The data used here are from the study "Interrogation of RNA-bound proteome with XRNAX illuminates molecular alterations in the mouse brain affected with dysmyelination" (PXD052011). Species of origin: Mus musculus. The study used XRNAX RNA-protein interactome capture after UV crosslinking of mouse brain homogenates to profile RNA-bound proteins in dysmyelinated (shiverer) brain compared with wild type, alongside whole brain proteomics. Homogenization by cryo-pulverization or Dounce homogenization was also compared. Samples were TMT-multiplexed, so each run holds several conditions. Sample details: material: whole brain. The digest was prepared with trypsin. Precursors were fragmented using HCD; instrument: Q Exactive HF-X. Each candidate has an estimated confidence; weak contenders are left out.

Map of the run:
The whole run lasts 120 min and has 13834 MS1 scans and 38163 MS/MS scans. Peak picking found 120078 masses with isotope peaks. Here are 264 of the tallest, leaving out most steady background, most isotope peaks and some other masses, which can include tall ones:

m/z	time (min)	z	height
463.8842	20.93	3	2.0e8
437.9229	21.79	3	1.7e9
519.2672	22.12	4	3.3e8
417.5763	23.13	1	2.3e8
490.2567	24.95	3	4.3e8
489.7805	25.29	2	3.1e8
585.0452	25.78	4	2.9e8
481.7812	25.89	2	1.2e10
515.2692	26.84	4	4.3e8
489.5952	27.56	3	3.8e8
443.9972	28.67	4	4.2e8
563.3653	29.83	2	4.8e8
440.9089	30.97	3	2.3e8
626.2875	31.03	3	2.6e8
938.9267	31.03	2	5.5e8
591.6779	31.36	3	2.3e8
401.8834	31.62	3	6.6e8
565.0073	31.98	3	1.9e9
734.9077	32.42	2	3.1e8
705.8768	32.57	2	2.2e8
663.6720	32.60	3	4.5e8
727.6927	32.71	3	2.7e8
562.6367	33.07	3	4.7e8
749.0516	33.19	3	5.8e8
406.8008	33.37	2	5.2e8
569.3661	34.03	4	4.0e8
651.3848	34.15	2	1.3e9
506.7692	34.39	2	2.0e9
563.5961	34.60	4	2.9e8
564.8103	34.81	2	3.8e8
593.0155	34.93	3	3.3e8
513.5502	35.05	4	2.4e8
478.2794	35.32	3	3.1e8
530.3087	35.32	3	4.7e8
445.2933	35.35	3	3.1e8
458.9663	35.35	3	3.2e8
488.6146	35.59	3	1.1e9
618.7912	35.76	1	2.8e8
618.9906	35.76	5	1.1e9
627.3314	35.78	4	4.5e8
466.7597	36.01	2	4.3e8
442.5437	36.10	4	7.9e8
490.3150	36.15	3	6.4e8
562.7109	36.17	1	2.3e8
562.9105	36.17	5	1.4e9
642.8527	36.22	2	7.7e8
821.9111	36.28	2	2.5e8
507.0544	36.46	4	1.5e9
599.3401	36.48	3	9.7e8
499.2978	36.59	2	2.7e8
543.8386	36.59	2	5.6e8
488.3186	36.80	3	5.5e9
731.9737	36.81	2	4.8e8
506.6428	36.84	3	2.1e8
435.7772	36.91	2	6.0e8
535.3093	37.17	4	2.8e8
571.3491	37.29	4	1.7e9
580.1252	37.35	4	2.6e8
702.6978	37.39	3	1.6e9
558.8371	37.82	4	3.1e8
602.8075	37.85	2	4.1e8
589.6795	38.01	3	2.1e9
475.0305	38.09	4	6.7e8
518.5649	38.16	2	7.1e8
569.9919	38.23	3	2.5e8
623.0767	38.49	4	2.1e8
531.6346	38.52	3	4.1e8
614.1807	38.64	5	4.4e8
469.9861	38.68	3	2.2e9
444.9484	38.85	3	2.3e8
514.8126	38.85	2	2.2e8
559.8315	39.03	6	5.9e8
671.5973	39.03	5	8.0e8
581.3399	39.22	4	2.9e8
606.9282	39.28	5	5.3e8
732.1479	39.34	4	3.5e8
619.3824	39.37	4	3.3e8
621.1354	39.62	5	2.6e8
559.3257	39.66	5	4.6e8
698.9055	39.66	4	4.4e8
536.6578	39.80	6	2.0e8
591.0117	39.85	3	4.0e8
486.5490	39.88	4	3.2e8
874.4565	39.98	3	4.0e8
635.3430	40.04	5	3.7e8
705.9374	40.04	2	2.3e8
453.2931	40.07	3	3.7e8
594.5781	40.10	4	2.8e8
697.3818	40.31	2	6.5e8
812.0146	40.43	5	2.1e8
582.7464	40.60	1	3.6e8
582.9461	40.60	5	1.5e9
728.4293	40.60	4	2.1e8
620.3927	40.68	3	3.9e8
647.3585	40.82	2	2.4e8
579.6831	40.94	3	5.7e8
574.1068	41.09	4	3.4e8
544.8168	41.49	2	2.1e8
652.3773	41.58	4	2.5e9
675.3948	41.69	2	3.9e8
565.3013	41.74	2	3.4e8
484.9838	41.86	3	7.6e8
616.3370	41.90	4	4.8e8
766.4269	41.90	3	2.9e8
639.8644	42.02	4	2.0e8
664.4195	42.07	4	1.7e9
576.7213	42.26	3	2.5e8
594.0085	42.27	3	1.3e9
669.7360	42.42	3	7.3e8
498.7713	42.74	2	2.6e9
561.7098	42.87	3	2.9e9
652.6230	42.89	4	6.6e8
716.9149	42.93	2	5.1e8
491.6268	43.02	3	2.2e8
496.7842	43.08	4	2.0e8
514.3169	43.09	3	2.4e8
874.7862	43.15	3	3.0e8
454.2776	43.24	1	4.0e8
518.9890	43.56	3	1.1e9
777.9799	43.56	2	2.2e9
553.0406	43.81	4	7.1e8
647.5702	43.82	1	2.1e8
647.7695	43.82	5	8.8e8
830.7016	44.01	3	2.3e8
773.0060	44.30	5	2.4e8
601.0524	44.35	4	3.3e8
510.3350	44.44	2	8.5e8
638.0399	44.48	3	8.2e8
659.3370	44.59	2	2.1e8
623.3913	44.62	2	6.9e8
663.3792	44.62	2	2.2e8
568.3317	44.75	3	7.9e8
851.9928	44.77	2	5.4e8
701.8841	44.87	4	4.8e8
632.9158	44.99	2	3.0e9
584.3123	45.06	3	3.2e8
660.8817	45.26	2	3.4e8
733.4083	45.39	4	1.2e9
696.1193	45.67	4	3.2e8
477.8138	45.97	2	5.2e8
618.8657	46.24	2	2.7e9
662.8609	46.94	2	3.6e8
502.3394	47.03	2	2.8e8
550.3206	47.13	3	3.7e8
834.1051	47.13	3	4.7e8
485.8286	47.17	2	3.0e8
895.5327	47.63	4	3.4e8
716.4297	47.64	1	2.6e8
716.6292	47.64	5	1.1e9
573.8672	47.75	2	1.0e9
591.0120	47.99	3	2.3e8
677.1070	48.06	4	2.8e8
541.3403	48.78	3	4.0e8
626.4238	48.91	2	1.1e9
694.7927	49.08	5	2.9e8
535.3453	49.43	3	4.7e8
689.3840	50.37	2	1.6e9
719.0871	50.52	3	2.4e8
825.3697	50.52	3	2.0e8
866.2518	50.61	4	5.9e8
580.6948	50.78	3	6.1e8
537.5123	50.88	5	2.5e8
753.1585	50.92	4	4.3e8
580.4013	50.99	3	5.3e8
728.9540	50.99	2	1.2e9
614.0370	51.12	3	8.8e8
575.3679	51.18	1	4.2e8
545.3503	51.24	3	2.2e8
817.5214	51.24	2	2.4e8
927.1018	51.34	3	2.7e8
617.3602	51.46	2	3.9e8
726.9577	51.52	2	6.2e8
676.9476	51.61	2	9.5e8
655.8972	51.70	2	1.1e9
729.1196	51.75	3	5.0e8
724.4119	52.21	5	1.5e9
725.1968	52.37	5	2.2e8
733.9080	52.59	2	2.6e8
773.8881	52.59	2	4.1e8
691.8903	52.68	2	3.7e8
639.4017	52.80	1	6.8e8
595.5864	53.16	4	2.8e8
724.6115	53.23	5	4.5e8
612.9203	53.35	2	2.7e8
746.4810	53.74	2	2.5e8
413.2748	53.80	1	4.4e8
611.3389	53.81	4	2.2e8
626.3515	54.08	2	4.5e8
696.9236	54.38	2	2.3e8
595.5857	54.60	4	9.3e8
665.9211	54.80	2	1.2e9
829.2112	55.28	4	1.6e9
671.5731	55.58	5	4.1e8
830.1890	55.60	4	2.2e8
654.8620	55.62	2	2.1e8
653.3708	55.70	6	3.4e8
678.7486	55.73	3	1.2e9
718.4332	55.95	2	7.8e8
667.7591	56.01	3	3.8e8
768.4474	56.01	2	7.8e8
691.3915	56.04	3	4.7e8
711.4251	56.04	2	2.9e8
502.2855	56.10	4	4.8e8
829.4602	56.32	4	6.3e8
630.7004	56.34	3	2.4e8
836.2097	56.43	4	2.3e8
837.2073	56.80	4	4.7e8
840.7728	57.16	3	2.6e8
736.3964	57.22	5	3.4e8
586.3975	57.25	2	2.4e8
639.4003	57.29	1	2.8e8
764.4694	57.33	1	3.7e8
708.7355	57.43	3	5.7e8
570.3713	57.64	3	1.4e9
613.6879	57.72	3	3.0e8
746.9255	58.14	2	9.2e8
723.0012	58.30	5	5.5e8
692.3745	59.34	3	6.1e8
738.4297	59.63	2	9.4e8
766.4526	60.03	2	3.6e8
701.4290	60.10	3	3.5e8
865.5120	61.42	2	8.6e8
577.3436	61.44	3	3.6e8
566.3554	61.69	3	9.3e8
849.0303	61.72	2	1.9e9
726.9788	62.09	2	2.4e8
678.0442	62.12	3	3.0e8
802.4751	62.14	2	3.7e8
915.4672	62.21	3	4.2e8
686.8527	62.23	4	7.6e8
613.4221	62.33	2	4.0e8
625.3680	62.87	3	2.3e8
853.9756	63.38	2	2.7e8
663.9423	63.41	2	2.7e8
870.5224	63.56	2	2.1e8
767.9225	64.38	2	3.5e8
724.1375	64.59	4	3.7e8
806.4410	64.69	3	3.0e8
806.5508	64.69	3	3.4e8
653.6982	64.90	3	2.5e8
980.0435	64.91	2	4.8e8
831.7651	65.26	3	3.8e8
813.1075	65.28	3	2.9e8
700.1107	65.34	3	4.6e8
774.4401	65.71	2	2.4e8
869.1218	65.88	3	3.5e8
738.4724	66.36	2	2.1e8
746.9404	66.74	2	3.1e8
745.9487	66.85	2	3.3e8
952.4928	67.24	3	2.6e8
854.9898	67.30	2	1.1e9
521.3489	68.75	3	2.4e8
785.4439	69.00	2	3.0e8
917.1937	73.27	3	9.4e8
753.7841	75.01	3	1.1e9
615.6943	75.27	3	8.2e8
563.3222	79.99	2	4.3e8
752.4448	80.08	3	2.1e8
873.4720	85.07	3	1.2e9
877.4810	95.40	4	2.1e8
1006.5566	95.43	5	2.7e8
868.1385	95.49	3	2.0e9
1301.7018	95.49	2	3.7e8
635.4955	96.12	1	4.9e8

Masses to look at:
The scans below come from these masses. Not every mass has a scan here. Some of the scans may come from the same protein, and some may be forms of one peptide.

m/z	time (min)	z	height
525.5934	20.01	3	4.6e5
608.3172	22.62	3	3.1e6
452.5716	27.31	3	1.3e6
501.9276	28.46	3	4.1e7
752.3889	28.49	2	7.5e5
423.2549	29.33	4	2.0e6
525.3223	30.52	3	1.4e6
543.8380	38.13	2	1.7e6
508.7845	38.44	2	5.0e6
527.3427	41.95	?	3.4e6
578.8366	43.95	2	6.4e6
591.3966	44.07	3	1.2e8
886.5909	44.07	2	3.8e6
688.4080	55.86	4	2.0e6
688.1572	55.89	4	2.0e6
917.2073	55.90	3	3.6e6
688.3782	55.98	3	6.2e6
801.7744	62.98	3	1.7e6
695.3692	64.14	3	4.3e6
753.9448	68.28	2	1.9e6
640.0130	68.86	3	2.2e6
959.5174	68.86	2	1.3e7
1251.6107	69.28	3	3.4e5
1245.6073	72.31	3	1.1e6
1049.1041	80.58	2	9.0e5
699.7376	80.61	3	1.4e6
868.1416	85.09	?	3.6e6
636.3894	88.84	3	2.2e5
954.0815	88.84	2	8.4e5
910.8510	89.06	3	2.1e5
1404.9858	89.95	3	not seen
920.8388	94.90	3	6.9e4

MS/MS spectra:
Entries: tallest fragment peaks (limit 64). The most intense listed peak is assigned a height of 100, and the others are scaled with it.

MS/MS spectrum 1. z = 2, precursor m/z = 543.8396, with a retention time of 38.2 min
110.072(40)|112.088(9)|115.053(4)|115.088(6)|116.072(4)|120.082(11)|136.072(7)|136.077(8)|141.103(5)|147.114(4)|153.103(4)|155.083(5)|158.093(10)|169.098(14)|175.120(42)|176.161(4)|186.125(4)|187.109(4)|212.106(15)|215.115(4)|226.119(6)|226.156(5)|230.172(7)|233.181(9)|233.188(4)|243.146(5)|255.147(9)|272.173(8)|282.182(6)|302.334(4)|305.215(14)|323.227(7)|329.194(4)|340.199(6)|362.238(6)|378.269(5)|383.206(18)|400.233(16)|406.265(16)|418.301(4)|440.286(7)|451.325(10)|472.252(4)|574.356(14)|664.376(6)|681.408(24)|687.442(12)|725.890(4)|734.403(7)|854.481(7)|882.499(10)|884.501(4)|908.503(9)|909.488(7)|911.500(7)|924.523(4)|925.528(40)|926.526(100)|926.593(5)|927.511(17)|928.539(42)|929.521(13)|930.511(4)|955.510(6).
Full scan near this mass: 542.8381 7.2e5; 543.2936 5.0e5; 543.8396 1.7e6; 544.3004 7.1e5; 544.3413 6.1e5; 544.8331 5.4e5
Putative peptide: (tmtpro)-TPALPAGR
Confidence: 90%
Assigned peaks:
m/z 175.12: y1 +R
m/z 400.23: y4 +PAG
m/z 681.41: y7 +PAL
m/z 406.27: b1 +(tmtpro)-T
m/z 574.36: b3 +PA
m/z 687.44: b4 +L
m/z 158.09: y1-NH3
m/z 215.12: y2-NH3
m/z 383.21: y4-NH3
m/z 664.38: y7-NH3
m/z 378.27: a1
m/z 226.12: internal PAG
m/z 282.18: internal PAL
m/z 112.09: imm R-NH3
m/z 305.22: tag ion

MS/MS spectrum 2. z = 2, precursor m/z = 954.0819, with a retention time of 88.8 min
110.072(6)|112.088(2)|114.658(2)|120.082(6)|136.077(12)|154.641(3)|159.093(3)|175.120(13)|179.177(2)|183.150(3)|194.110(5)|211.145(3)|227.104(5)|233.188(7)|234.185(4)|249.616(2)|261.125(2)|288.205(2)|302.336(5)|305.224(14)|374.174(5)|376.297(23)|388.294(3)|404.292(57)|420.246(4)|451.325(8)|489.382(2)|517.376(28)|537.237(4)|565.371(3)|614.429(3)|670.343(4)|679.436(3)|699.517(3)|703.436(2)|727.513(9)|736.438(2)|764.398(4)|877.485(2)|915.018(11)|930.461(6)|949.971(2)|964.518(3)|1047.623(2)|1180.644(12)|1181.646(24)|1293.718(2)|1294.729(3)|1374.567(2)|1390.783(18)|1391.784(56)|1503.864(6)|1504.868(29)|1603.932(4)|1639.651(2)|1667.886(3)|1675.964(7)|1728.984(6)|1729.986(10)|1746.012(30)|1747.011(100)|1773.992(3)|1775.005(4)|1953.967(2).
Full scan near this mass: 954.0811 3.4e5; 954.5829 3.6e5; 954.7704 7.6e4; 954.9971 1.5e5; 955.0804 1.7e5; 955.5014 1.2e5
Putative peptide: (tmtpro)-VLPIPEFYVGSILR
Confidence: 90%
Assigned peaks:
m/z 175.12: y1 +R
m/z 288.21: y2 +L
m/z 1180.64: y10
m/z 1293.72: y11 +I
m/z 1390.78: y12 +P
m/z 1503.86: y13 +L
m/z 404.29: b1 +(tmtpro)-V
m/z 517.38: b2 +L
m/z 614.43: b3 +P
m/z 727.51: b4 +I
m/z 376.30: a1
m/z 489.38: a2
m/z 699.52: a4
m/z 112.09: imm R-NH3
m/z 120.08: imm F
m/z 136.08: imm Y
m/z 1294.73: y11 13C

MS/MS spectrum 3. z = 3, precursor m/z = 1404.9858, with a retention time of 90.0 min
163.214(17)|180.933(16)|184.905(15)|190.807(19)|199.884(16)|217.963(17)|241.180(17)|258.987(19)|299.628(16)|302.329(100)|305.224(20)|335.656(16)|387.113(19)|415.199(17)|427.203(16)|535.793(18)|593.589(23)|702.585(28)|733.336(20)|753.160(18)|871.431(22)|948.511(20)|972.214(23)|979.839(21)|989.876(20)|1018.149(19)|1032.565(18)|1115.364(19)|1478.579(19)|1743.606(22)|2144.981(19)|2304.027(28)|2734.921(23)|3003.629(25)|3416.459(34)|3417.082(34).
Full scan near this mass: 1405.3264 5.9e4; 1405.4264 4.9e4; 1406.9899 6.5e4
Putative peptide: no peptide assigned

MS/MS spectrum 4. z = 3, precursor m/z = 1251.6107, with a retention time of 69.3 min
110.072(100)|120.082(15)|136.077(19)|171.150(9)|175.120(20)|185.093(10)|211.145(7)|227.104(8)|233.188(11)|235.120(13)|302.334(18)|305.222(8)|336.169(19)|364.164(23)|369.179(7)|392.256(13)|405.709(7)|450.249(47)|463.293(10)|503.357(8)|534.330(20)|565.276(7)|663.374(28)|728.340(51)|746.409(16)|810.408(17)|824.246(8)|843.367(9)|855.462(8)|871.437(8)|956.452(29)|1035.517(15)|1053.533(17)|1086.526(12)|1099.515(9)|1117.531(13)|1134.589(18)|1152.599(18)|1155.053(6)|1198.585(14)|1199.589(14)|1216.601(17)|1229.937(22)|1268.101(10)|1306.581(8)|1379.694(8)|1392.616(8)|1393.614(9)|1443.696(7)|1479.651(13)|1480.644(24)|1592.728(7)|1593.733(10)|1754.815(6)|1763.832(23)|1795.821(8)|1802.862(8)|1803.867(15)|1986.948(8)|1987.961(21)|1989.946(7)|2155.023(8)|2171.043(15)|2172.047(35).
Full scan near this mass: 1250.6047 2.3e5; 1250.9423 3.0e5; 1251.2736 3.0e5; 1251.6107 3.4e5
Putative peptide: (tmtpro)-SAAEM(ox)YGSVPEHPSPSPLLSSSFDLDYDFQR at M+3
Confidence: 99%
Assigned peaks:
m/z 175.12: y1 +R
m/z 450.25: y3 +FQ
m/z 565.28: y4 +D
m/z 728.34: y5 +Y
m/z 843.37: y6 +D
m/z 956.45: y7 +L
m/z 1392.62: y11
m/z 1479.65: y12 +S
m/z 1592.73: y13 +L
m/z 1802.86: y15 +PL
m/z 1986.95: y17 +PS
m/z 2171.04: y19 +PS
m/z 463.29: b2 +(tmtpro)-SA
m/z 534.33: b3 +A
m/z 663.37: b4 +E
m/z 810.41: b5 +M(ox)
m/z 1117.53: b8 +YGS
m/z 1216.60: b9 +V
m/z 1763.83: b14
m/z 746.41: b5-CH4SO
m/z 1099.52: b8-H2O
m/z 1152.60: b9-CH4SO
m/z 1198.59: b9-H2O
m/z 185.09: internal PS
m/z 211.15: internal PL
m/z 227.10: internal PE
m/z 235.12: internal HP
m/z 364.16: internal PEH
m/z 369.18: internal PSPS
m/z 110.07: imm H
m/z 120.08: imm F
m/z 136.08: imm Y
m/z 1199.59: b9-H2O 13C
m/z 1393.61: y11 13C
m/z 1480.64: y12 13C
m/z 1593.73: y13 13C
m/z 1803.87: y15 13C
m/z 1987.96: y17 13C
m/z 2172.05: y19 13C

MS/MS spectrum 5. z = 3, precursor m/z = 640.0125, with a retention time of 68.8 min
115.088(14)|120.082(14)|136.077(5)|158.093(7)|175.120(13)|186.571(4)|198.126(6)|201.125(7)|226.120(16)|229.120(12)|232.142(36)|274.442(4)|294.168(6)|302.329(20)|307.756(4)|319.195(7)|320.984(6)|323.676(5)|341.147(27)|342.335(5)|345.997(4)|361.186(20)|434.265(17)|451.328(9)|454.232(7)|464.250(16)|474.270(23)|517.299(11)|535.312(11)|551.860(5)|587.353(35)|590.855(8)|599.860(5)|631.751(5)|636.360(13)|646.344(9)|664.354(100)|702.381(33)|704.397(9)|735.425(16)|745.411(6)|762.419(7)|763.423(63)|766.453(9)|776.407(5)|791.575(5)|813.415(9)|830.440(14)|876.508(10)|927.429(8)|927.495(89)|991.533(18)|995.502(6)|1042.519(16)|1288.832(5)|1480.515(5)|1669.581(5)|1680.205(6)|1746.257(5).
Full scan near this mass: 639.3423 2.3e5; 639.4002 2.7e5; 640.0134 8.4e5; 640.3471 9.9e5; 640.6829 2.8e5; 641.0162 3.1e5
Putative peptide: (tmtpro)-ETEVIDPQDLLEGR
Confidence: 99%
Assigned peaks:
m/z 175.12: y1 +R
m/z 232.14: y2 +G
m/z 361.19: y3 +E
m/z 474.27: y4 +L
m/z 587.35: y5 +L
m/z 702.38: y6 +D
m/z 830.44: y7 +Q
m/z 927.50: y8 +P
m/z 464.25: y8^2
m/z 1042.52: y9 +D
m/z 434.27: b1 +(tmtpro)-E
m/z 535.31: b2 +T
m/z 664.35: b3 +E
m/z 763.42: b4 +V
m/z 876.51: b5 +I
m/z 991.53: b6 +D
m/z 158.09: y1-NH3
m/z 813.42: y7-NH3
m/z 517.30: b2-H2O
m/z 646.34: b3-H2O
m/z 745.41: b4-H2O
m/z 636.36: a3
m/z 735.43: a4
m/z 198.13: internal PQ-CO
m/z 201.13: internal EV-CO
m/z 226.12: internal PQ
m/z 229.12: internal EV
m/z 341.15: internal DPQ
m/z 454.23: internal IDPQ

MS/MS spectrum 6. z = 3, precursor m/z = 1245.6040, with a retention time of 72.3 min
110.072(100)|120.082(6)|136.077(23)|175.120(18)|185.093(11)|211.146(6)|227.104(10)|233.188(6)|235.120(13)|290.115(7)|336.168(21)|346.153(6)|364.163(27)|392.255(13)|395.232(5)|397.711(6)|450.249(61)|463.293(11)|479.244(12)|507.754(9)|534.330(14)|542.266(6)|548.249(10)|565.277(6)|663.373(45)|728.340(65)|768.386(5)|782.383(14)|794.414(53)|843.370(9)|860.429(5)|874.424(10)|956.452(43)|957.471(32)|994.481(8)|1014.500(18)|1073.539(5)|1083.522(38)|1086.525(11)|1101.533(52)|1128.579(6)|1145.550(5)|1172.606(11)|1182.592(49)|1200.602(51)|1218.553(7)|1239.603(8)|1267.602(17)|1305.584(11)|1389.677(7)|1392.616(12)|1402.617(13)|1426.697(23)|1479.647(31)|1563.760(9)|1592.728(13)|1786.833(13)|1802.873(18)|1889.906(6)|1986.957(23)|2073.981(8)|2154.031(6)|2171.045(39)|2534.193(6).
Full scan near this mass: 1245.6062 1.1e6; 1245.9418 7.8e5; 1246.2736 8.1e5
Putative peptide: (tmtpro)-SAAEMYGSVPEHPSPSPLLSSSFDLDYDFQR at M+1
Confidence: 99%
Assigned peaks:
m/z 175.12: y1 +R
m/z 450.25: y3 +FQ
m/z 565.28: y4 +D
m/z 728.34: y5 +Y
m/z 843.37: y6 +D
m/z 956.45: y7 +L
m/z 1218.55: y9 +FD
m/z 1305.58: y10 +S
m/z 1392.62: y11 +S
m/z 1479.65: y12 +S
m/z 1592.73: y13 +L
m/z 1802.87: y15 +PL
m/z 1889.91: y16 +S
m/z 1986.96: y17 +P
m/z 2073.98: y18 +S
m/z 2171.05: y19 +P
m/z 2534.19: y22 +PEH
m/z 1267.60: y22^2
m/z 392.26: b1 +(tmtpro)-S
m/z 463.29: b2 +A
m/z 534.33: b3 +A
m/z 663.37: b4 +E
m/z 794.41: b5 +M
m/z 957.47: b6 +Y
m/z 1014.50: b7 +G
m/z 1101.53: b8 +S
m/z 1200.60: b9 +V
m/z 1426.70: b11 +PE
m/z 1563.76: b12 +H
m/z 782.38: b12^2
m/z 874.42: b14^2 +PS
m/z 1389.68: b24^2
m/z 548.25: y4-NH3
m/z 2154.03: y19-NH3
m/z 1145.55: y20-H2O^2
m/z 1083.52: b8-H2O
m/z 1182.59: b9-H2O
m/z 1073.54: a8
m/z 1172.61: a9
m/z 1239.60: parent-NH3^3
m/z 185.09: internal PS
m/z 211.15: internal PL
m/z 227.10: internal PE
m/z 235.12: internal HP
m/z 346.15: internal PEH-H2O
m/z 364.16: internal PEH
m/z 395.23: internal PSPL
m/z 110.07: imm H
m/z 120.08: imm F
m/z 136.08: imm Y

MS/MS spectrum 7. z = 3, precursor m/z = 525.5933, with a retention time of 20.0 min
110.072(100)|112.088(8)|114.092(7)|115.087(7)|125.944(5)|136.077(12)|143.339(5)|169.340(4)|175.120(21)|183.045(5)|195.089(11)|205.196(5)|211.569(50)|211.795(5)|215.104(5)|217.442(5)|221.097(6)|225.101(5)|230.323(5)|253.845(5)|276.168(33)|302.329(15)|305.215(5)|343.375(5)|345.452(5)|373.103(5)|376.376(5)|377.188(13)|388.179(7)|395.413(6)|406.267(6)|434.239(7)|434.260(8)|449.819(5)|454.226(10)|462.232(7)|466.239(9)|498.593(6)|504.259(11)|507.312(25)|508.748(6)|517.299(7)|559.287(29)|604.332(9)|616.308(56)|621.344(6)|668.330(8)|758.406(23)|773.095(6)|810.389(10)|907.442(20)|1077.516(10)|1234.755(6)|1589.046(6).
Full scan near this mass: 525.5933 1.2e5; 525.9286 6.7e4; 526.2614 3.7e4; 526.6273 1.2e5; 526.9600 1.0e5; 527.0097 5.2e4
Putative peptide: (tmtpro)-EM(ox)SPGHGPGETR
Confidence: 99%
Assigned peaks:
m/z 175.12: y1 +R
m/z 276.17: y2 +T
m/z 462.23: y4 +GE
m/z 559.29: y5 +P
m/z 616.31: y6 +G
m/z 377.19: y7^2 +H
m/z 810.39: y8 +G
m/z 907.44: y9 +P
m/z 454.23: y9^2
m/z 434.26: b1 +(tmtpro)-E
m/z 668.33: b3 +M(ox)S
m/z 508.75: b7^2
m/z 1077.52: y11-CH4SO
m/z 517.30: b2-CH4SO
m/z 604.33: b3-CH4SO
m/z 758.41: b5-CH4SO
m/z 406.27: a1
m/z 504.26: parent-CH4SO^3
m/z 195.09: internal GH
m/z 110.07: imm H
m/z 112.09: imm R-NH3
m/z 305.22: tag ion

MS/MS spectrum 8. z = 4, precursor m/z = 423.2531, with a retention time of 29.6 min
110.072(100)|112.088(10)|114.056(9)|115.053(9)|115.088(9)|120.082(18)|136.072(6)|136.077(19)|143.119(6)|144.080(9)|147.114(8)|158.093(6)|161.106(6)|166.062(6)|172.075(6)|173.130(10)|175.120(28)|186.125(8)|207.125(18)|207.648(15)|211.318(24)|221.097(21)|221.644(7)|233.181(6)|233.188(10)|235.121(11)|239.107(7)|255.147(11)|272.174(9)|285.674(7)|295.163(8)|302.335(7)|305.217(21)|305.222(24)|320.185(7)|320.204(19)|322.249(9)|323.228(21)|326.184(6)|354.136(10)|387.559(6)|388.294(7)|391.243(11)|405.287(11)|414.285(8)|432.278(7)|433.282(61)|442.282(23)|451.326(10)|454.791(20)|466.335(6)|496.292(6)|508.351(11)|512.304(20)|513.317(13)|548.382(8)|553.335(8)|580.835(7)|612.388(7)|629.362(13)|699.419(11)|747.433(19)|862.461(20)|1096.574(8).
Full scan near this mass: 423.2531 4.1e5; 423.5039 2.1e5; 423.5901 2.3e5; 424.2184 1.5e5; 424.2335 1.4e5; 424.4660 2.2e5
Putative peptide: (tmtpro)-QPHN(deam)GFRPK(tmtpro)
Confidence: 85%
Assigned peaks:
m/z 451.33: y1 +K(tmtpro)
m/z 548.38: y2 +P
m/z 454.79: y5^2 +GFR
m/z 512.30: y6^2 +N(deam)
m/z 580.84: y7^2 +H
m/z 387.56: y7^3
m/z 629.36: y8^2 +P
m/z 433.28: b1 +(tmtpro)-Q
m/z 405.29: a1
m/z 110.07: imm H
m/z 112.09: imm R-NH3
m/z 120.08: imm F
m/z 305.22: tag ion

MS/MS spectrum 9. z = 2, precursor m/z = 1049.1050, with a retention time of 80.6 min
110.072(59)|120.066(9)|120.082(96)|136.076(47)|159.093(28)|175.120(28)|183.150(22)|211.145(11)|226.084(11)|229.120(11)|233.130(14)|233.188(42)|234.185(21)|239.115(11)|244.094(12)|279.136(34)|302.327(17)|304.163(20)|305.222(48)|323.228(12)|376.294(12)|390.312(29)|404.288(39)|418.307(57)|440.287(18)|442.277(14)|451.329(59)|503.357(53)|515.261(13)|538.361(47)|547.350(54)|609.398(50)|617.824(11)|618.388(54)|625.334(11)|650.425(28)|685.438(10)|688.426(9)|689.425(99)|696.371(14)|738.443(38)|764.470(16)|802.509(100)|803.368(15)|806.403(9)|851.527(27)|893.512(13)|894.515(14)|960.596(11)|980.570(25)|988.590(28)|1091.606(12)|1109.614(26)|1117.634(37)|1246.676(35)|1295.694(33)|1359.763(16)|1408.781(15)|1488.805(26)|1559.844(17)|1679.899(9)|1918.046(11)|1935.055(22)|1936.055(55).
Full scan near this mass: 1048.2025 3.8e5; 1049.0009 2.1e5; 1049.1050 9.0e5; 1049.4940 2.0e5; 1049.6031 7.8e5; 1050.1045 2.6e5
Putative peptide: (tmtpro)-IEAALWEEIEASK(tmtpro)
Confidence: 99%
Assigned peaks:
m/z 451.33: y1 +K(tmtpro)
m/z 538.36: y2 +S
m/z 609.40: y3 +A
m/z 738.44: y4 +E
m/z 851.53: y5 +I
m/z 980.57: y6 +E
m/z 1109.61: y7 +E
m/z 1295.69: y8 +W
m/z 1408.78: y9 +L
m/z 1679.90: y12 +EAA
m/z 418.31: b1 +(tmtpro)-I
m/z 547.35: b2 +E
m/z 618.39: b3 +A
m/z 689.43: b4 +A
m/z 802.51: b5 +L
m/z 988.59: b6 +W
m/z 1117.63: b7 +E
m/z 1246.68: b8 +E
m/z 1359.76: b9 +I
m/z 1488.81: b10 +E
m/z 1559.84: b11 +A
m/z 1091.61: y7-H2O
m/z 390.31: a1
m/z 960.60: a6
m/z 159.09: imm W

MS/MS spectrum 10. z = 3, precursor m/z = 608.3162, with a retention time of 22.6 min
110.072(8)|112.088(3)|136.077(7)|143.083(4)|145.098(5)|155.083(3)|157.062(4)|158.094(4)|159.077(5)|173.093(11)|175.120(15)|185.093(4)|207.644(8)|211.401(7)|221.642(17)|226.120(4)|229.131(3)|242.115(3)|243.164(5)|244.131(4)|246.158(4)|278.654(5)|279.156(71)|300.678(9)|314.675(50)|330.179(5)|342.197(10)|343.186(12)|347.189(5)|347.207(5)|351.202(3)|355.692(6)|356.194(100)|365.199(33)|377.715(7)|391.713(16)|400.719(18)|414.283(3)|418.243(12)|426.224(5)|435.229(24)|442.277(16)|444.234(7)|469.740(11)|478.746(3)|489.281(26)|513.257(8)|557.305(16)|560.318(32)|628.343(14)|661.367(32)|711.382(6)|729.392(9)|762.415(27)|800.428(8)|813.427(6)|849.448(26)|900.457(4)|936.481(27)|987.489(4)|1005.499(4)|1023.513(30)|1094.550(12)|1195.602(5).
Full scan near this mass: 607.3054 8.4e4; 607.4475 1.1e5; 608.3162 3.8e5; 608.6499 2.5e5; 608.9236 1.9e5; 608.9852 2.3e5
Putative peptide: (tmtpro)-HDATASSSTTAAATAR
Confidence: 99%
Assigned peaks:
m/z 175.12: y1 +R
m/z 246.16: y2 +A
m/z 347.21: y3 +T
m/z 418.24: y4 +A
m/z 489.28: y5 +A
m/z 560.32: y6 +A
m/z 661.37: y7 +T
m/z 762.42: y8 +T
m/z 849.45: y9 +S
m/z 936.48: y10 +S
m/z 1023.51: y11 +S
m/z 1094.55: y12 +A
m/z 1195.60: y13 +T
m/z 442.28: b1 +(tmtpro)-H
m/z 221.64: b1^2
m/z 557.31: b2 +D
m/z 279.16: b2^2
m/z 628.34: b3 +A
m/z 314.68: b3^2
m/z 729.39: b4 +T
m/z 365.20: b4^2
m/z 800.43: b5 +A
m/z 400.72: b5^2
m/z 444.23: b6^2 +S
m/z 158.09: y1-NH3
m/z 229.13: y2-NH3
m/z 330.18: y3-NH3
m/z 1005.50: y11-H2O
m/z 711.38: b4-H2O
m/z 356.19: b4-H2O^2
m/z 391.71: b5-H2O^2
m/z 435.23: b6-H2O^2
m/z 478.75: b7-H2O^2
m/z 414.28: a1
m/z 143.08: internal AA
m/z 145.10: internal AT-CO
m/z 155.08: internal AT-H2O
m/z 159.08: internal AS
m/z 173.09: internal AT
m/z 226.12: internal ATA-H2O
m/z 244.13: internal ATA
m/z 110.07: imm H
m/z 112.09: imm R-NH3

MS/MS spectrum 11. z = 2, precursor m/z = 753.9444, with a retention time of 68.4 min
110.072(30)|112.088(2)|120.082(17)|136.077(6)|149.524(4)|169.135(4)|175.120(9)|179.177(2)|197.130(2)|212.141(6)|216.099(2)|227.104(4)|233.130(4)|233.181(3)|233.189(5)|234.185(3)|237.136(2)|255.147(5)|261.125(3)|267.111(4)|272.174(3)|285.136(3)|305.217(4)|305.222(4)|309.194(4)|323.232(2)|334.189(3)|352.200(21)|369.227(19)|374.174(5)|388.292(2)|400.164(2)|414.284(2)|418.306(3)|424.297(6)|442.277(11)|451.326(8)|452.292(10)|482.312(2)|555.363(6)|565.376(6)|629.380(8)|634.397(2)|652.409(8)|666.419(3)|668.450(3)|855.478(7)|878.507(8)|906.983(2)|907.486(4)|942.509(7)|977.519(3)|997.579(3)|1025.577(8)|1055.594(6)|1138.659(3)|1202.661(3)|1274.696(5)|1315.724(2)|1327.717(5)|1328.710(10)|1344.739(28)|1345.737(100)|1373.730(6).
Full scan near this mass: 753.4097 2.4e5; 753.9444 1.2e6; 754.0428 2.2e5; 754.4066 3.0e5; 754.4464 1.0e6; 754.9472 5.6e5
Putative peptide: (tmtpro)-FLSPEFIPPR
Confidence: 99%
Assigned peaks:
m/z 175.12: y1 +R
m/z 272.17: y2 +P
m/z 369.23: y3 +P
m/z 482.31: y4 +I
m/z 629.38: y5 +F
m/z 855.48: y7 +PE
m/z 942.51: y8 +S
m/z 1055.59: y9 +L
m/z 565.38: b2 +(tmtpro)-FL
m/z 652.41: b3 +S
m/z 878.51: b5 +PE
m/z 1025.58: b6 +F
m/z 1138.66: b7 +I
m/z 255.15: y2-NH3
m/z 352.20: y3-NH3
m/z 634.40: b3-H2O
m/z 997.58: a6
m/z 374.17: internal PEF
m/z 112.09: imm R-NH3
m/z 120.08: imm F
m/z 305.22: tag ion

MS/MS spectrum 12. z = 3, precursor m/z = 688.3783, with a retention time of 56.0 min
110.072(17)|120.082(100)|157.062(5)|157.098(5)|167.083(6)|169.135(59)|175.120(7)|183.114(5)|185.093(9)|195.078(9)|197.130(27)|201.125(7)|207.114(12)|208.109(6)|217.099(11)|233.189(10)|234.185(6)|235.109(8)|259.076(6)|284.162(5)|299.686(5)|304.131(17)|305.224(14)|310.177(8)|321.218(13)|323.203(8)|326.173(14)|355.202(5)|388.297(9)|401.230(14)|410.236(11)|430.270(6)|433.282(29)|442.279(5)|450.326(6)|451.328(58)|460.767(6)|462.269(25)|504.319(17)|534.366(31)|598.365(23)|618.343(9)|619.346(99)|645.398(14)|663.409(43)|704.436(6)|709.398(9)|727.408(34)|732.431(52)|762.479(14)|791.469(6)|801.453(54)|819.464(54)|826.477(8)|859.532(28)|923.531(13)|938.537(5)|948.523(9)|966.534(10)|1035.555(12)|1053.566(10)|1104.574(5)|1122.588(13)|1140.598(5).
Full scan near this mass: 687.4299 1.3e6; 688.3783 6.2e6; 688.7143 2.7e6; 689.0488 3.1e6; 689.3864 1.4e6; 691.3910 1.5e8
Putative peptide: (tmtpro)-QADLSFSSPVEM(ox)K(tmtpro)
Confidence: 99%
Assigned peaks:
m/z 451.33: y1 +K(tmtpro)
m/z 598.37: y2 +M(ox)
m/z 299.69: y2^2
m/z 727.41: y3 +E
m/z 826.48: y4 +V
m/z 923.53: y5 +P
m/z 462.27: y5^2
m/z 433.28: b1 +(tmtpro)-Q
m/z 504.32: b2 +A
m/z 619.35: b3 +D
m/z 732.43: b4 +L
m/z 819.46: b5 +S
m/z 966.53: b6 +F
m/z 1053.57: b7 +S
m/z 1140.60: b8 +S
m/z 534.37: y2-CH4SO
m/z 663.41: y3-CH4SO
m/z 709.40: y3-H2O
m/z 355.20: y3-H2O^2
m/z 762.48: y4-CH4SO
m/z 859.53: y5-CH4SO
m/z 430.27: y5-CH4SO^2
m/z 801.45: b5-H2O
m/z 948.52: b6-H2O
m/z 1035.56: b7-H2O
m/z 1122.59: b8-H2O
m/z 704.44: a4
m/z 791.47: a5
m/z 938.54: a6
m/z 157.10: internal SP-CO
m/z 167.08: internal SP-H2O
m/z 169.14: internal PV-CO
m/z 183.11: internal LS-H2O
m/z 185.09: internal SP
m/z 197.13: internal PV
m/z 201.13: internal LS
m/z 207.11: internal SF-CO
m/z 217.10: internal SF-H2O
m/z 235.11: internal SF
m/z 284.16: internal SPV
m/z 326.17: internal PVE
m/z 120.08: imm F

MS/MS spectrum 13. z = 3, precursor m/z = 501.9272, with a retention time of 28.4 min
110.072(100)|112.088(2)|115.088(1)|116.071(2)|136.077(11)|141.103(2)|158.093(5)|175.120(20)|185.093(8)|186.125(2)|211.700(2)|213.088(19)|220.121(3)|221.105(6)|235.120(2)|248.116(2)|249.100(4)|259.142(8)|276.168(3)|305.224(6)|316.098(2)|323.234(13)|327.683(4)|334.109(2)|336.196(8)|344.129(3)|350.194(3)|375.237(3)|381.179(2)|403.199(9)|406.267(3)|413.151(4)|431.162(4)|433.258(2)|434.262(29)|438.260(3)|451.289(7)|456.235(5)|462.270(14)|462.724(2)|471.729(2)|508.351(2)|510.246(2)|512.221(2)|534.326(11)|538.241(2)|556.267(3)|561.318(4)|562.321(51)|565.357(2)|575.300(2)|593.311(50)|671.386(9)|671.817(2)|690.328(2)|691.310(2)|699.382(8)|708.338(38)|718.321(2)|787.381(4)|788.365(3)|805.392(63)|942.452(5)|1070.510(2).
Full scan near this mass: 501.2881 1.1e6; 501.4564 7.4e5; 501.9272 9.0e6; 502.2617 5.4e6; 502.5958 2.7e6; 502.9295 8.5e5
Putative peptide: (tmtpro)-EQHPDMSVTR
Confidence: 99%
Assigned peaks:
m/z 175.12: y1 +R
m/z 276.17: y2 +T
m/z 375.24: y3 +V
m/z 462.27: y4 +S
m/z 593.31: y5 +M
m/z 708.34: y6 +D
m/z 805.39: y7 +P
m/z 403.20: y7^2
m/z 942.45: y8 +H
m/z 471.73: y8^2
m/z 1070.51: y9 +Q
m/z 434.26: b1 +(tmtpro)-E
m/z 562.32: b2 +Q
m/z 699.38: b3 +H
m/z 350.19: b3^2
m/z 456.24: b5^2 +PD
m/z 158.09: y1-NH3
m/z 259.14: y2-NH3
m/z 575.30: y5-H2O
m/z 690.33: y6-H2O
m/z 691.31: y6-NH3
m/z 787.38: y7-H2O
m/z 788.37: y7-NH3
m/z 462.72: y8-H2O^2
m/z 556.27: b7-H2O^2
m/z 406.27: a1
m/z 534.33: a2
m/z 671.39: a3
m/z 185.09: internal PD-CO
m/z 213.09: internal PD
m/z 235.12: internal HP
m/z 316.10: internal DMS-H2O
m/z 334.11: internal DMS
m/z 344.13: internal PDM
m/z 431.16: internal PDMS
m/z 110.07: imm H
m/z 112.09: imm R-NH3

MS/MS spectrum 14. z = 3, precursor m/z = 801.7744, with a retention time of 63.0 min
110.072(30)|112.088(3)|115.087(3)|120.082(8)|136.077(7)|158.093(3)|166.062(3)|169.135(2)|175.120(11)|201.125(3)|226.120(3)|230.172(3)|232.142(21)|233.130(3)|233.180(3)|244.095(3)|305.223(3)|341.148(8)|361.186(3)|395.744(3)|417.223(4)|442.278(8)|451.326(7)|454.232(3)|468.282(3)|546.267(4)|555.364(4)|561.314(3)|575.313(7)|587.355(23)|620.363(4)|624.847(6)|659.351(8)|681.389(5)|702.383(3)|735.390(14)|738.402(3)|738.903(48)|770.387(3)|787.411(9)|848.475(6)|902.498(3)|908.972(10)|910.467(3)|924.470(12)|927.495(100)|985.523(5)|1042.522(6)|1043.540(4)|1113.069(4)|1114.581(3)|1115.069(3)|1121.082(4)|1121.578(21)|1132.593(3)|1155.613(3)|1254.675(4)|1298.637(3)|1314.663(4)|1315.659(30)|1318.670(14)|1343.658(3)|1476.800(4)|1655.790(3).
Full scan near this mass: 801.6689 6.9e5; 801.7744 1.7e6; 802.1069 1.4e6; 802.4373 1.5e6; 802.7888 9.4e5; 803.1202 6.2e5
Against scan 5, this peptide measures about 485.29 Da heavier. The peaks in common include that scan's y1, y2, y3, y5, y6, y8 and y9. Shifted by that mass: scan 5's b6 to 1476.80 (b10 here).
Putative peptide: (tmtpro)-ESIRETEVIDPQDLLEGR
Confidence: 99%
Assigned peaks:
m/z 175.12: y1 +R
m/z 232.14: y2 +G
m/z 361.19: y3 +E
m/z 587.36: y5 +LL
m/z 702.38: y6 +D
m/z 927.50: y8 +PQ
m/z 1042.52: y9 +D
m/z 1155.61: y10 +I
m/z 1254.68: y11 +V
m/z 985.52: y17^2
m/z 395.74: b4^2
m/z 575.31: b7^2 +ETE
m/z 624.85: b8^2 +V
m/z 681.39: b9^2 +I
m/z 1476.80: b10 +D
m/z 738.90: b10^2
m/z 908.97: b13^2 +PQD
m/z 158.09: y1-NH3
m/z 910.47: y8-NH3
m/z 902.50: b5-NH3
m/z 1132.59: b7-NH3
m/z 201.13: internal SI
m/z 226.12: internal PQ
m/z 244.10: internal QD
m/z 341.15: internal DPQ
m/z 454.23: internal IDPQ
m/z 112.09: imm R-NH3

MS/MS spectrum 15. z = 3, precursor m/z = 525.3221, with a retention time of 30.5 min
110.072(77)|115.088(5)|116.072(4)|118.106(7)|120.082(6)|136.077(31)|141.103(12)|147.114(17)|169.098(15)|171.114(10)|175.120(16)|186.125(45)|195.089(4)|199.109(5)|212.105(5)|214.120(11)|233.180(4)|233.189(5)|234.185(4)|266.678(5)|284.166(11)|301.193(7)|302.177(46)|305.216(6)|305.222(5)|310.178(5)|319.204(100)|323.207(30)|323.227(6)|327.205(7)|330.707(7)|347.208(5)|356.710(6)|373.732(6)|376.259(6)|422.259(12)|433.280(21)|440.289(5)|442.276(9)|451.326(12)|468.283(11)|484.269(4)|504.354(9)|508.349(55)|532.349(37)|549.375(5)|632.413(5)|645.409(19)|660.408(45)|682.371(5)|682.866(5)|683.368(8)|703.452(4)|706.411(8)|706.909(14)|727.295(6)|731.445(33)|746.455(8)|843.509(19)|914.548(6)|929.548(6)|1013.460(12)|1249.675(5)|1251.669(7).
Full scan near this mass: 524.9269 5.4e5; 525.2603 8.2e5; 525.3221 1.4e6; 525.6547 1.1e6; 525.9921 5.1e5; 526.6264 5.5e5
Putative peptide: (tmtpro)-AGVQAPTHGK(tmtpro)
Confidence: 99%
Assigned peaks:
m/z 451.33: y1 +K(tmtpro)
m/z 508.35: y2 +G
m/z 645.41: y3 +H
m/z 323.21: y3^2
m/z 746.46: y4 +T
m/z 373.73: y4^2
m/z 843.51: y5 +P
m/z 422.26: y5^2
m/z 914.55: y6 +A
m/z 376.26: b1 +(tmtpro)-A
m/z 433.28: b2 +G
m/z 532.35: b3 +V
m/z 660.41: b4 +Q
m/z 731.45: b5 +A
m/z 929.55: b7 +PT
m/z 504.35: a3
m/z 632.41: a4
m/z 703.45: a5
m/z 141.10: internal AP-CO
m/z 169.10: internal AP
m/z 171.11: internal PT-CO
m/z 195.09: internal HG
m/z 199.11: internal PT
m/z 110.07: imm H
m/z 305.22: tag ion

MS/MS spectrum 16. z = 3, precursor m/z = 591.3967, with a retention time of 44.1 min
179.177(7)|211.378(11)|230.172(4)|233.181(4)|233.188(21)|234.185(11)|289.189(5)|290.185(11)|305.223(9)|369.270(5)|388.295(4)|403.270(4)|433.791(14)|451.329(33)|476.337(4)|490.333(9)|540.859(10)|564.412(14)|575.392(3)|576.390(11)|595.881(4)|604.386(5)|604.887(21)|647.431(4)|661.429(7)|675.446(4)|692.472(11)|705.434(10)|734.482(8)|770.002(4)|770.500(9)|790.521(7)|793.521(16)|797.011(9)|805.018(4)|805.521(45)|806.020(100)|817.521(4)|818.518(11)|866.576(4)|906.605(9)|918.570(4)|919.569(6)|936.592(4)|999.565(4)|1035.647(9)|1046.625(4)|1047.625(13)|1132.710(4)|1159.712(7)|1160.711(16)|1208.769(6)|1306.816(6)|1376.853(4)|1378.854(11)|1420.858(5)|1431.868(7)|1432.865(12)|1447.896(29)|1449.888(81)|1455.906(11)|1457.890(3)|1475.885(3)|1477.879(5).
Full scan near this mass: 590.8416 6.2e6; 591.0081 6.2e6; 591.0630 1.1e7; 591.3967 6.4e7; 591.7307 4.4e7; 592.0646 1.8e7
Putative peptide: (tmtpro)-K(tmtpro)ELTQIK(tmtpro)
Confidence: 99%
Assigned peaks:
m/z 451.33: y1 +K(tmtpro)
m/z 564.41: y2 +I
m/z 692.47: y3 +Q
m/z 793.52: y4 +T
m/z 906.61: y5 +L
m/z 1035.65: y6 +E
m/z 369.27: b1^2 +(tmtpro)-K(tmtpro)
m/z 866.58: b2 +E
m/z 433.79: b2^2
m/z 490.33: b3^2 +L
m/z 540.86: b4^2 +T
m/z 1208.77: b5 +Q
m/z 604.89: b5^2
m/z 661.43: b6^2 +I
m/z 675.45: y3-NH3
m/z 595.88: b5-H2O^2

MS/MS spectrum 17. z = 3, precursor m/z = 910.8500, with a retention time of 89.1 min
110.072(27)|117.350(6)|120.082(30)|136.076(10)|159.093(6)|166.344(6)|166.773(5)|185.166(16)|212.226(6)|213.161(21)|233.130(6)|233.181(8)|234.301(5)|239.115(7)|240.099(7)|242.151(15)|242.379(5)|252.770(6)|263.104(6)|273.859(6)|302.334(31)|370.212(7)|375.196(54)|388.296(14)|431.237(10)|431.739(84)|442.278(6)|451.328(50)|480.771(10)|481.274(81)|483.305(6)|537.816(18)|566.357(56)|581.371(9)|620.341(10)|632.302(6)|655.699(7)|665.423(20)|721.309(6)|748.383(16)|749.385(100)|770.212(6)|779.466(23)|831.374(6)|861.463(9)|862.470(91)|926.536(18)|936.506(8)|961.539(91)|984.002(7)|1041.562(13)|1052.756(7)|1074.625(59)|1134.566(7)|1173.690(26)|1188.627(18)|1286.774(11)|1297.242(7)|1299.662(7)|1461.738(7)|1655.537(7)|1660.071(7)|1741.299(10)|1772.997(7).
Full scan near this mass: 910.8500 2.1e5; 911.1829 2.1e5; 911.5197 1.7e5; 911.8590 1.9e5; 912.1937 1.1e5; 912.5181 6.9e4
Putative peptide: (tmtpro)-SNNEIVLVLQQFDFNVDK(tmtpro)
Confidence: 99%
Assigned peaks:
m/z 451.33: y1 +K(tmtpro)
m/z 566.36: y2 +D
m/z 665.42: y3 +V
m/z 779.47: y4 +N
m/z 926.54: y5 +F
m/z 1041.56: y6 +D
m/z 1188.63: y7 +F
m/z 620.34: b3 +(tmtpro)-SNN
m/z 749.39: b4 +E
m/z 862.47: b5 +I
m/z 961.54: b6 +V
m/z 1074.63: b7 +L
m/z 1173.69: b8 +V
m/z 1286.77: b9 +L
m/z 1299.66: y8-NH3
m/z 185.17: internal IV-CO
m/z 213.16: internal IV
m/z 242.15: internal LQ
m/z 263.10: internal FD
m/z 370.21: internal LQQ
m/z 120.08: imm F

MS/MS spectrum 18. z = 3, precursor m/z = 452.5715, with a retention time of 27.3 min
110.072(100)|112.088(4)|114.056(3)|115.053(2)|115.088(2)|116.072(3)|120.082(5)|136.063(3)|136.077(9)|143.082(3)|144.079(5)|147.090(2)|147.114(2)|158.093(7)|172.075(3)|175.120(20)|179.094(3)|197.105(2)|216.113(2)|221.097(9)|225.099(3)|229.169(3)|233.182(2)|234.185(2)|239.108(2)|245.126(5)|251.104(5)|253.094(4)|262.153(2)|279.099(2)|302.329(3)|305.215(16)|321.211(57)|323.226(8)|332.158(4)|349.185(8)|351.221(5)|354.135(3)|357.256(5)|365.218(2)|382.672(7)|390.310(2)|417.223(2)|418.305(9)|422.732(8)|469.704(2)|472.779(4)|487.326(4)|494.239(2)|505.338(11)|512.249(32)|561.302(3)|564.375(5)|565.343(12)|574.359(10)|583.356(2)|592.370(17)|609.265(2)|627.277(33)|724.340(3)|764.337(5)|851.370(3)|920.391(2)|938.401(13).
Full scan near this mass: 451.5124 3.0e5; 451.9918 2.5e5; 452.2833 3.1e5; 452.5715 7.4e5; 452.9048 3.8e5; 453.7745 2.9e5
Putative peptide: (tmtpro)-LSSHDYSSR
Confidence: 99%
Assigned peaks:
m/z 175.12: y1 +R
m/z 262.15: y2 +S
m/z 349.19: y3 +S
m/z 512.25: y4 +Y
m/z 627.28: y5 +D
m/z 764.34: y6 +H
m/z 382.67: y6^2
m/z 851.37: y7 +S
m/z 938.40: y8 +S
m/z 469.70: y8^2
m/z 418.31: b1 +(tmtpro)-L
m/z 505.34: b2 +S
m/z 592.37: b3 +S
m/z 365.22: b4^2 +H
m/z 422.73: b5^2 +D
m/z 158.09: y1-NH3
m/z 245.13: y2-NH3
m/z 332.16: y3-NH3
m/z 494.24: y4-H2O
m/z 609.27: y5-H2O
m/z 920.39: y8-H2O
m/z 487.33: b2-H2O
m/z 574.36: b3-H2O
m/z 390.31: a1
m/z 564.38: a3
m/z 197.11: internal SH-CO
m/z 225.10: internal SH
m/z 251.10: internal YS
m/z 253.09: internal HD
m/z 279.10: internal DY
m/z 110.07: imm H
m/z 112.09: imm R-NH3
m/z 136.08: imm Y
m/z 305.22: tag ion

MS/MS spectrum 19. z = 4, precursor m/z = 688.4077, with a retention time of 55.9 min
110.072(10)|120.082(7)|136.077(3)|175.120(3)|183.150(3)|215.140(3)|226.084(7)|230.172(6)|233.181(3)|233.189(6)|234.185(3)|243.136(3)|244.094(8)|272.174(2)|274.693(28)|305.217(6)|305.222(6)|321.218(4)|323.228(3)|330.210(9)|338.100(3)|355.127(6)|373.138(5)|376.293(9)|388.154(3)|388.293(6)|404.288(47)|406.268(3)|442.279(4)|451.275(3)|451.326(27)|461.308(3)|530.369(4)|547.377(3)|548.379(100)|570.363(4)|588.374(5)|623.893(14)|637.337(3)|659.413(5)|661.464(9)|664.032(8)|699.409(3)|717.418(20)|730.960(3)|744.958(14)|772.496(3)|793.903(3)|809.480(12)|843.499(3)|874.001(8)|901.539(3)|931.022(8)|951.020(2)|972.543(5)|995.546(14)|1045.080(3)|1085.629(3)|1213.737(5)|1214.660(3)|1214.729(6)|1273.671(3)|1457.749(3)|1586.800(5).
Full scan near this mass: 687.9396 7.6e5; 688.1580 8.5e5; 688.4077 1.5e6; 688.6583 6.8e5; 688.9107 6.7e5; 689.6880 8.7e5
Putative peptide: (tmtpro)-VPSEPK(tmtpro)ELEENEVIPK(tmtpro) at M+1
Confidence: 99%
Assigned peaks:
m/z 451.33: y1 +K(tmtpro)
m/z 548.38: y2 +P
m/z 274.69: y2^2
m/z 661.46: y3 +I
m/z 404.29: b1 +(tmtpro)-V
m/z 588.37: b3 +PS
m/z 717.42: b4 +E
m/z 623.89: b6^2 +PK(tmtpro)
m/z 744.96: b8^2 +EL
m/z 809.48: b9^2 +E
m/z 874.00: b10^2 +E
m/z 931.02: b11^2 +N
m/z 995.55: b12^2 +E
m/z 1045.08: b13^2 +V
m/z 530.37: y2-H2O
m/z 570.36: b3-H2O
m/z 699.41: b4-H2O
m/z 376.29: a1
m/z 215.14: internal EL-CO
m/z 226.08: internal EN-H2O
m/z 243.14: internal EL
m/z 244.09: internal EN
m/z 355.13: internal EEN-H2O
m/z 373.14: internal EEN
m/z 659.41: internal EPK(tmtpro)
m/z 772.50: internal PK(tmtpro)EL
m/z 843.50: internal PSEPK(tmtpro)
m/z 901.54: internal PK(tmtpro)ELE
m/z 972.54: internal PSEPK(tmtpro)E
m/z 305.22: tag ion

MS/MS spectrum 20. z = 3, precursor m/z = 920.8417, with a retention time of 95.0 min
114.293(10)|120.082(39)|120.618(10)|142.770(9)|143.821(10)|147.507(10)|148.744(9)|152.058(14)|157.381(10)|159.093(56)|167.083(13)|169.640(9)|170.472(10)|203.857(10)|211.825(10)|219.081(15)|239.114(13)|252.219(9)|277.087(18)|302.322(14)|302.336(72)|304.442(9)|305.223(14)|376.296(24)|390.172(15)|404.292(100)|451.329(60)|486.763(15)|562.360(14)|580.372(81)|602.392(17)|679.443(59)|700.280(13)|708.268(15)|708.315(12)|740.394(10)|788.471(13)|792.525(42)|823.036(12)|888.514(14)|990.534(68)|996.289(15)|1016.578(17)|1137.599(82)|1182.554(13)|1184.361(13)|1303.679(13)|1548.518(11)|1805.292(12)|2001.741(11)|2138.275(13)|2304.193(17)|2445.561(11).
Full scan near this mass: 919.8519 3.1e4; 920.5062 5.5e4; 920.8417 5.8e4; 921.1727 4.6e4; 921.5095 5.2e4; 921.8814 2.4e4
Putative peptide: (tmtpro)-VPTWSDFPSWAM(ox)ELLVEK(tmtpro) at M+1
Confidence: 85%
Assigned peaks:
m/z 451.33: y1 +K(tmtpro)
m/z 580.37: y2 +E
m/z 679.44: y3 +V
m/z 792.53: y4 +L
m/z 404.29: b1 +(tmtpro)-V
m/z 602.39: b3 +PT
m/z 788.47: b4 +W
m/z 990.53: b6 +SD
m/z 1137.60: b7 +F
m/z 562.36: y2-H2O
m/z 1303.68: b9-H2O
m/z 376.30: a1
m/z 219.08: internal AM(ox)
m/z 277.09: internal M(ox)E
m/z 390.17: internal M(ox)EL
m/z 120.08: imm F
m/z 159.09: imm W

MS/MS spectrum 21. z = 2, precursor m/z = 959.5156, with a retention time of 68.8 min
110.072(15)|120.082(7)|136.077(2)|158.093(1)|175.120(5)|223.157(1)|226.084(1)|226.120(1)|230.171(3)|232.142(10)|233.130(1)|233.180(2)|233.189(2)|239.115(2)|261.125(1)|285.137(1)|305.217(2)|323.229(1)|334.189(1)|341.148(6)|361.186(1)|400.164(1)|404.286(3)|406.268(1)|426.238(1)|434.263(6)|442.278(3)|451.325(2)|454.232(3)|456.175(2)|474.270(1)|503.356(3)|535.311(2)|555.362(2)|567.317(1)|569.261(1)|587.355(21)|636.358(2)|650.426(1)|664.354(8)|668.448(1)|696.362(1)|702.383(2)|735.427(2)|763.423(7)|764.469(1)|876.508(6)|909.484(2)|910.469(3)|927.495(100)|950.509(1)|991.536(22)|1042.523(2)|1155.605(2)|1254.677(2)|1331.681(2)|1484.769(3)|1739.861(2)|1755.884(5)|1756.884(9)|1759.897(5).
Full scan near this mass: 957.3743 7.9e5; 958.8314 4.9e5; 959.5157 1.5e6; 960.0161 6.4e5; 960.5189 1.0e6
Same neutral mass as scan 5, in a different charge state and at about the same time. Shared peaks include that scan's y1, y2, y3, y4, y5, y6, y8 and y9.
Putative peptide: (tmtpro)-ETEVIDPQDLLEGR
Confidence: 99%
Assigned peaks:
m/z 175.12: y1 +R
m/z 232.14: y2 +G
m/z 361.19: y3 +E
m/z 474.27: y4 +L
m/z 587.36: y5 +L
m/z 702.38: y6 +D
m/z 927.50: y8 +PQ
m/z 1042.52: y9 +D
m/z 1155.61: y10 +I
m/z 1254.68: y11 +V
m/z 1484.77: y13 +TE
m/z 434.26: b1 +(tmtpro)-E
m/z 535.31: b2 +T
m/z 664.35: b3 +E
m/z 763.42: b4 +V
m/z 876.51: b5 +I
m/z 991.54: b6 +D
m/z 1331.68: b9 +PQD
m/z 158.09: y1-NH3
m/z 909.48: y8-H2O
m/z 910.47: y8-NH3
m/z 406.27: a1
m/z 636.36: a3
m/z 735.43: a4
m/z 950.51: parent-H2O^2
m/z 226.12: internal PQ
m/z 341.15: internal DPQ
m/z 454.23: internal IDPQ
m/z 456.18: internal DPQD
m/z 567.32: internal PQDLL
m/z 696.36: internal PQDLLE
m/z 305.22: tag ion

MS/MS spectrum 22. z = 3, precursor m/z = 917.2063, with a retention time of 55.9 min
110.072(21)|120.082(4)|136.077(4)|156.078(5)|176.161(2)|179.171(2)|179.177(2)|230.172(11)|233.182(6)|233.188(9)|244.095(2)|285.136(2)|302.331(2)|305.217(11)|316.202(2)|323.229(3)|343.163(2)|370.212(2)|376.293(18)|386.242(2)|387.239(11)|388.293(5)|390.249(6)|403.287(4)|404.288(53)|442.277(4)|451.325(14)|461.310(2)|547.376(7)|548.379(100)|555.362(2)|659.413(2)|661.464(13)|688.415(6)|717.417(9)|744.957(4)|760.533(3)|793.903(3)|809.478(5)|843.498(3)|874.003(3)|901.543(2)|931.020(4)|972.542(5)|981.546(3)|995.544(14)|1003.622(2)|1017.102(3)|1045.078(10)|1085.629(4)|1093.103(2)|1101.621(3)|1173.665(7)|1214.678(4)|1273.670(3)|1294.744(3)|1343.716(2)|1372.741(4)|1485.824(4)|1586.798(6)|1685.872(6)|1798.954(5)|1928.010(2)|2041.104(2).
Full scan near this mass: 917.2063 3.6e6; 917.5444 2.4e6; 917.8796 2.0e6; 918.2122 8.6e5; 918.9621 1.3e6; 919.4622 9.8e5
Putative peptide: (tmtpro)-VPSEPK(tmtpro)ELEENEVIPK(tmtpro)
Confidence: 99%
Assigned peaks:
m/z 451.33: y1 +K(tmtpro)
m/z 548.38: y2 +P
m/z 661.46: y3 +I
m/z 760.53: y4 +V
m/z 1003.62: y6 +NE
m/z 1017.10: y12^2
m/z 1173.67: y15^2 +PSE
m/z 404.29: b1 +(tmtpro)-V
m/z 717.42: b4 +PSE
m/z 688.42: b7^2 +PK(tmtpro)E
m/z 744.96: b8^2 +L
m/z 809.48: b9^2 +E
m/z 874.00: b10^2 +E
m/z 931.02: b11^2 +N
m/z 995.54: b12^2 +E
m/z 1045.08: b13^2 +V
m/z 1101.62: b14^2 +I
m/z 1485.82: y10-H2O
m/z 1093.10: b14-NH3^2
m/z 376.29: a1
m/z 244.10: internal EN
m/z 343.16: internal NEV
m/z 659.41: internal EPK(tmtpro)
m/z 843.50: internal PSEPK(tmtpro)
m/z 901.54: internal PK(tmtpro)ELE
m/z 972.54: internal PSEPK(tmtpro)E
m/z 305.22: tag ion

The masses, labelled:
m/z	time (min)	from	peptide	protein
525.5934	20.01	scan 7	(tmtpro)-EM(ox)SPGHGPGETR	Epb41l2
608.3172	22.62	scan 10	(tmtpro)-HDATASSSTTAAATAR	Bsn
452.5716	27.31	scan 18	(tmtpro)-LSSHDYSSR	Bsn
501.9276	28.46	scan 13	(tmtpro)-EQHPDMSVTR	Epb41l2
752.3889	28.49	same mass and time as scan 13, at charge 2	(tmtpro)-EQHPDMSVTR	Epb41l2
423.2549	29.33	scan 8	(tmtpro)-QPHN(deam)GFRPK(tmtpro)	Spats2l
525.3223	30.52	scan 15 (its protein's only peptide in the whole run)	(tmtpro)-AGVQAPTHGK(tmtpro)	Uncharacterized protein C11orf87 homolog (Q32M26) (rests on one peptide)
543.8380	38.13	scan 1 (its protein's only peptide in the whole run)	(tmtpro)-TPALPAGR	Gyg1 (rests on one peptide)
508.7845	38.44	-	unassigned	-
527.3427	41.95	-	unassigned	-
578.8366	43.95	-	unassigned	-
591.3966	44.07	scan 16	(tmtpro)-K(tmtpro)ELTQIK(tmtpro)	Hnrnpc (or a close relative)
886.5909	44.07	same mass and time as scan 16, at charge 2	(tmtpro)-K(tmtpro)ELTQIK(tmtpro)	Hnrnpc (or a close relative)
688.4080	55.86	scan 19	(tmtpro)-VPSEPK(tmtpro)ELEENEVIPK(tmtpro) at M+1	Sdc4
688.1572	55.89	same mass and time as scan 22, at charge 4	(tmtpro)-VPSEPK(tmtpro)ELEENEVIPK(tmtpro)	Sdc4
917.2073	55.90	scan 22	(tmtpro)-VPSEPK(tmtpro)ELEENEVIPK(tmtpro)	Sdc4
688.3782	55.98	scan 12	(tmtpro)-QADLSFSSPVEM(ox)K(tmtpro)	Hnrnpc
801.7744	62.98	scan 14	(tmtpro)-ESIRETEVIDPQDLLEGR	Sdc4
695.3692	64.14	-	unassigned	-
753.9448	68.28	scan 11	(tmtpro)-FLSPEFIPPR	Mrpl19
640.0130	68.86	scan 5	(tmtpro)-ETEVIDPQDLLEGR	Sdc4
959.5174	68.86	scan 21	(tmtpro)-ETEVIDPQDLLEGR	Sdc4
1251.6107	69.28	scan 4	(tmtpro)-SAAEM(ox)YGSVPEHPSPSPLLSSSFDLDYDFQR at M+3	Hnrnpc
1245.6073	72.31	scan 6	(tmtpro)-SAAEMYGSVPEHPSPSPLLSSSFDLDYDFQR at M+1	Hnrnpc
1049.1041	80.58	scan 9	(tmtpro)-IEAALWEEIEASK(tmtpro)	Mrpl19
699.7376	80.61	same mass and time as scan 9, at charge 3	(tmtpro)-IEAALWEEIEASK(tmtpro)	Mrpl19
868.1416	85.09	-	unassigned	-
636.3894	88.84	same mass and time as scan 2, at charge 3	(tmtpro)-VLPIPEFYVGSILR	Mrpl19
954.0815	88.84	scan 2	(tmtpro)-VLPIPEFYVGSILR	Mrpl19
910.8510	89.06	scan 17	(tmtpro)-SNNEIVLVLQQFDFNVDK(tmtpro)	Spats2l
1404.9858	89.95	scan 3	unassigned	-
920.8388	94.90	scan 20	(tmtpro)-VPTWSDFPSWAM(ox)ELLVEK(tmtpro) at M+1	Zfr

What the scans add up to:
- Scans 2, 9 and 11: 3 peptides of Large ribosomal subunit protein bL19m (Mrpl19, Q9D338). These scans cover residues 75-84, 105-118 and 278-290 of its 292 residues.
- Scans 4, 6, 12 and 16: 3 peptides of Heterogeneous nuclear ribonucleoproteins C1/C2 (Hnrnpc, Q9Z204). These scans cover residues 100-130, 199-205 and 225-237 of its 313 residues. 1 of the peptides could also come from a close relative.
- Scans 5, 14, 19, 21 and 22: 3 peptides of Syndecan-4 (Sdc4, O35988). These scans cover residues 24-41 and 100-115 of its 198 residues.
- Scans 7 and 13: 2 peptides of Band 4.1-like protein 2 (Epb41l2, O70318). These scans cover residues 696-707 and 964-973 of its 988 residues.
- Scans 8 and 17: 2 peptides of SPATS2-like protein (Spats2l, Q91WJ7). These scans cover residues 25-42 and 474-482 of its 558 residues.
- Scans 10 and 18: 2 peptides of Protein bassoon (Bsn, O88737). These scans cover residues 2653-2668 and 3464-3472 of its 3942 residues.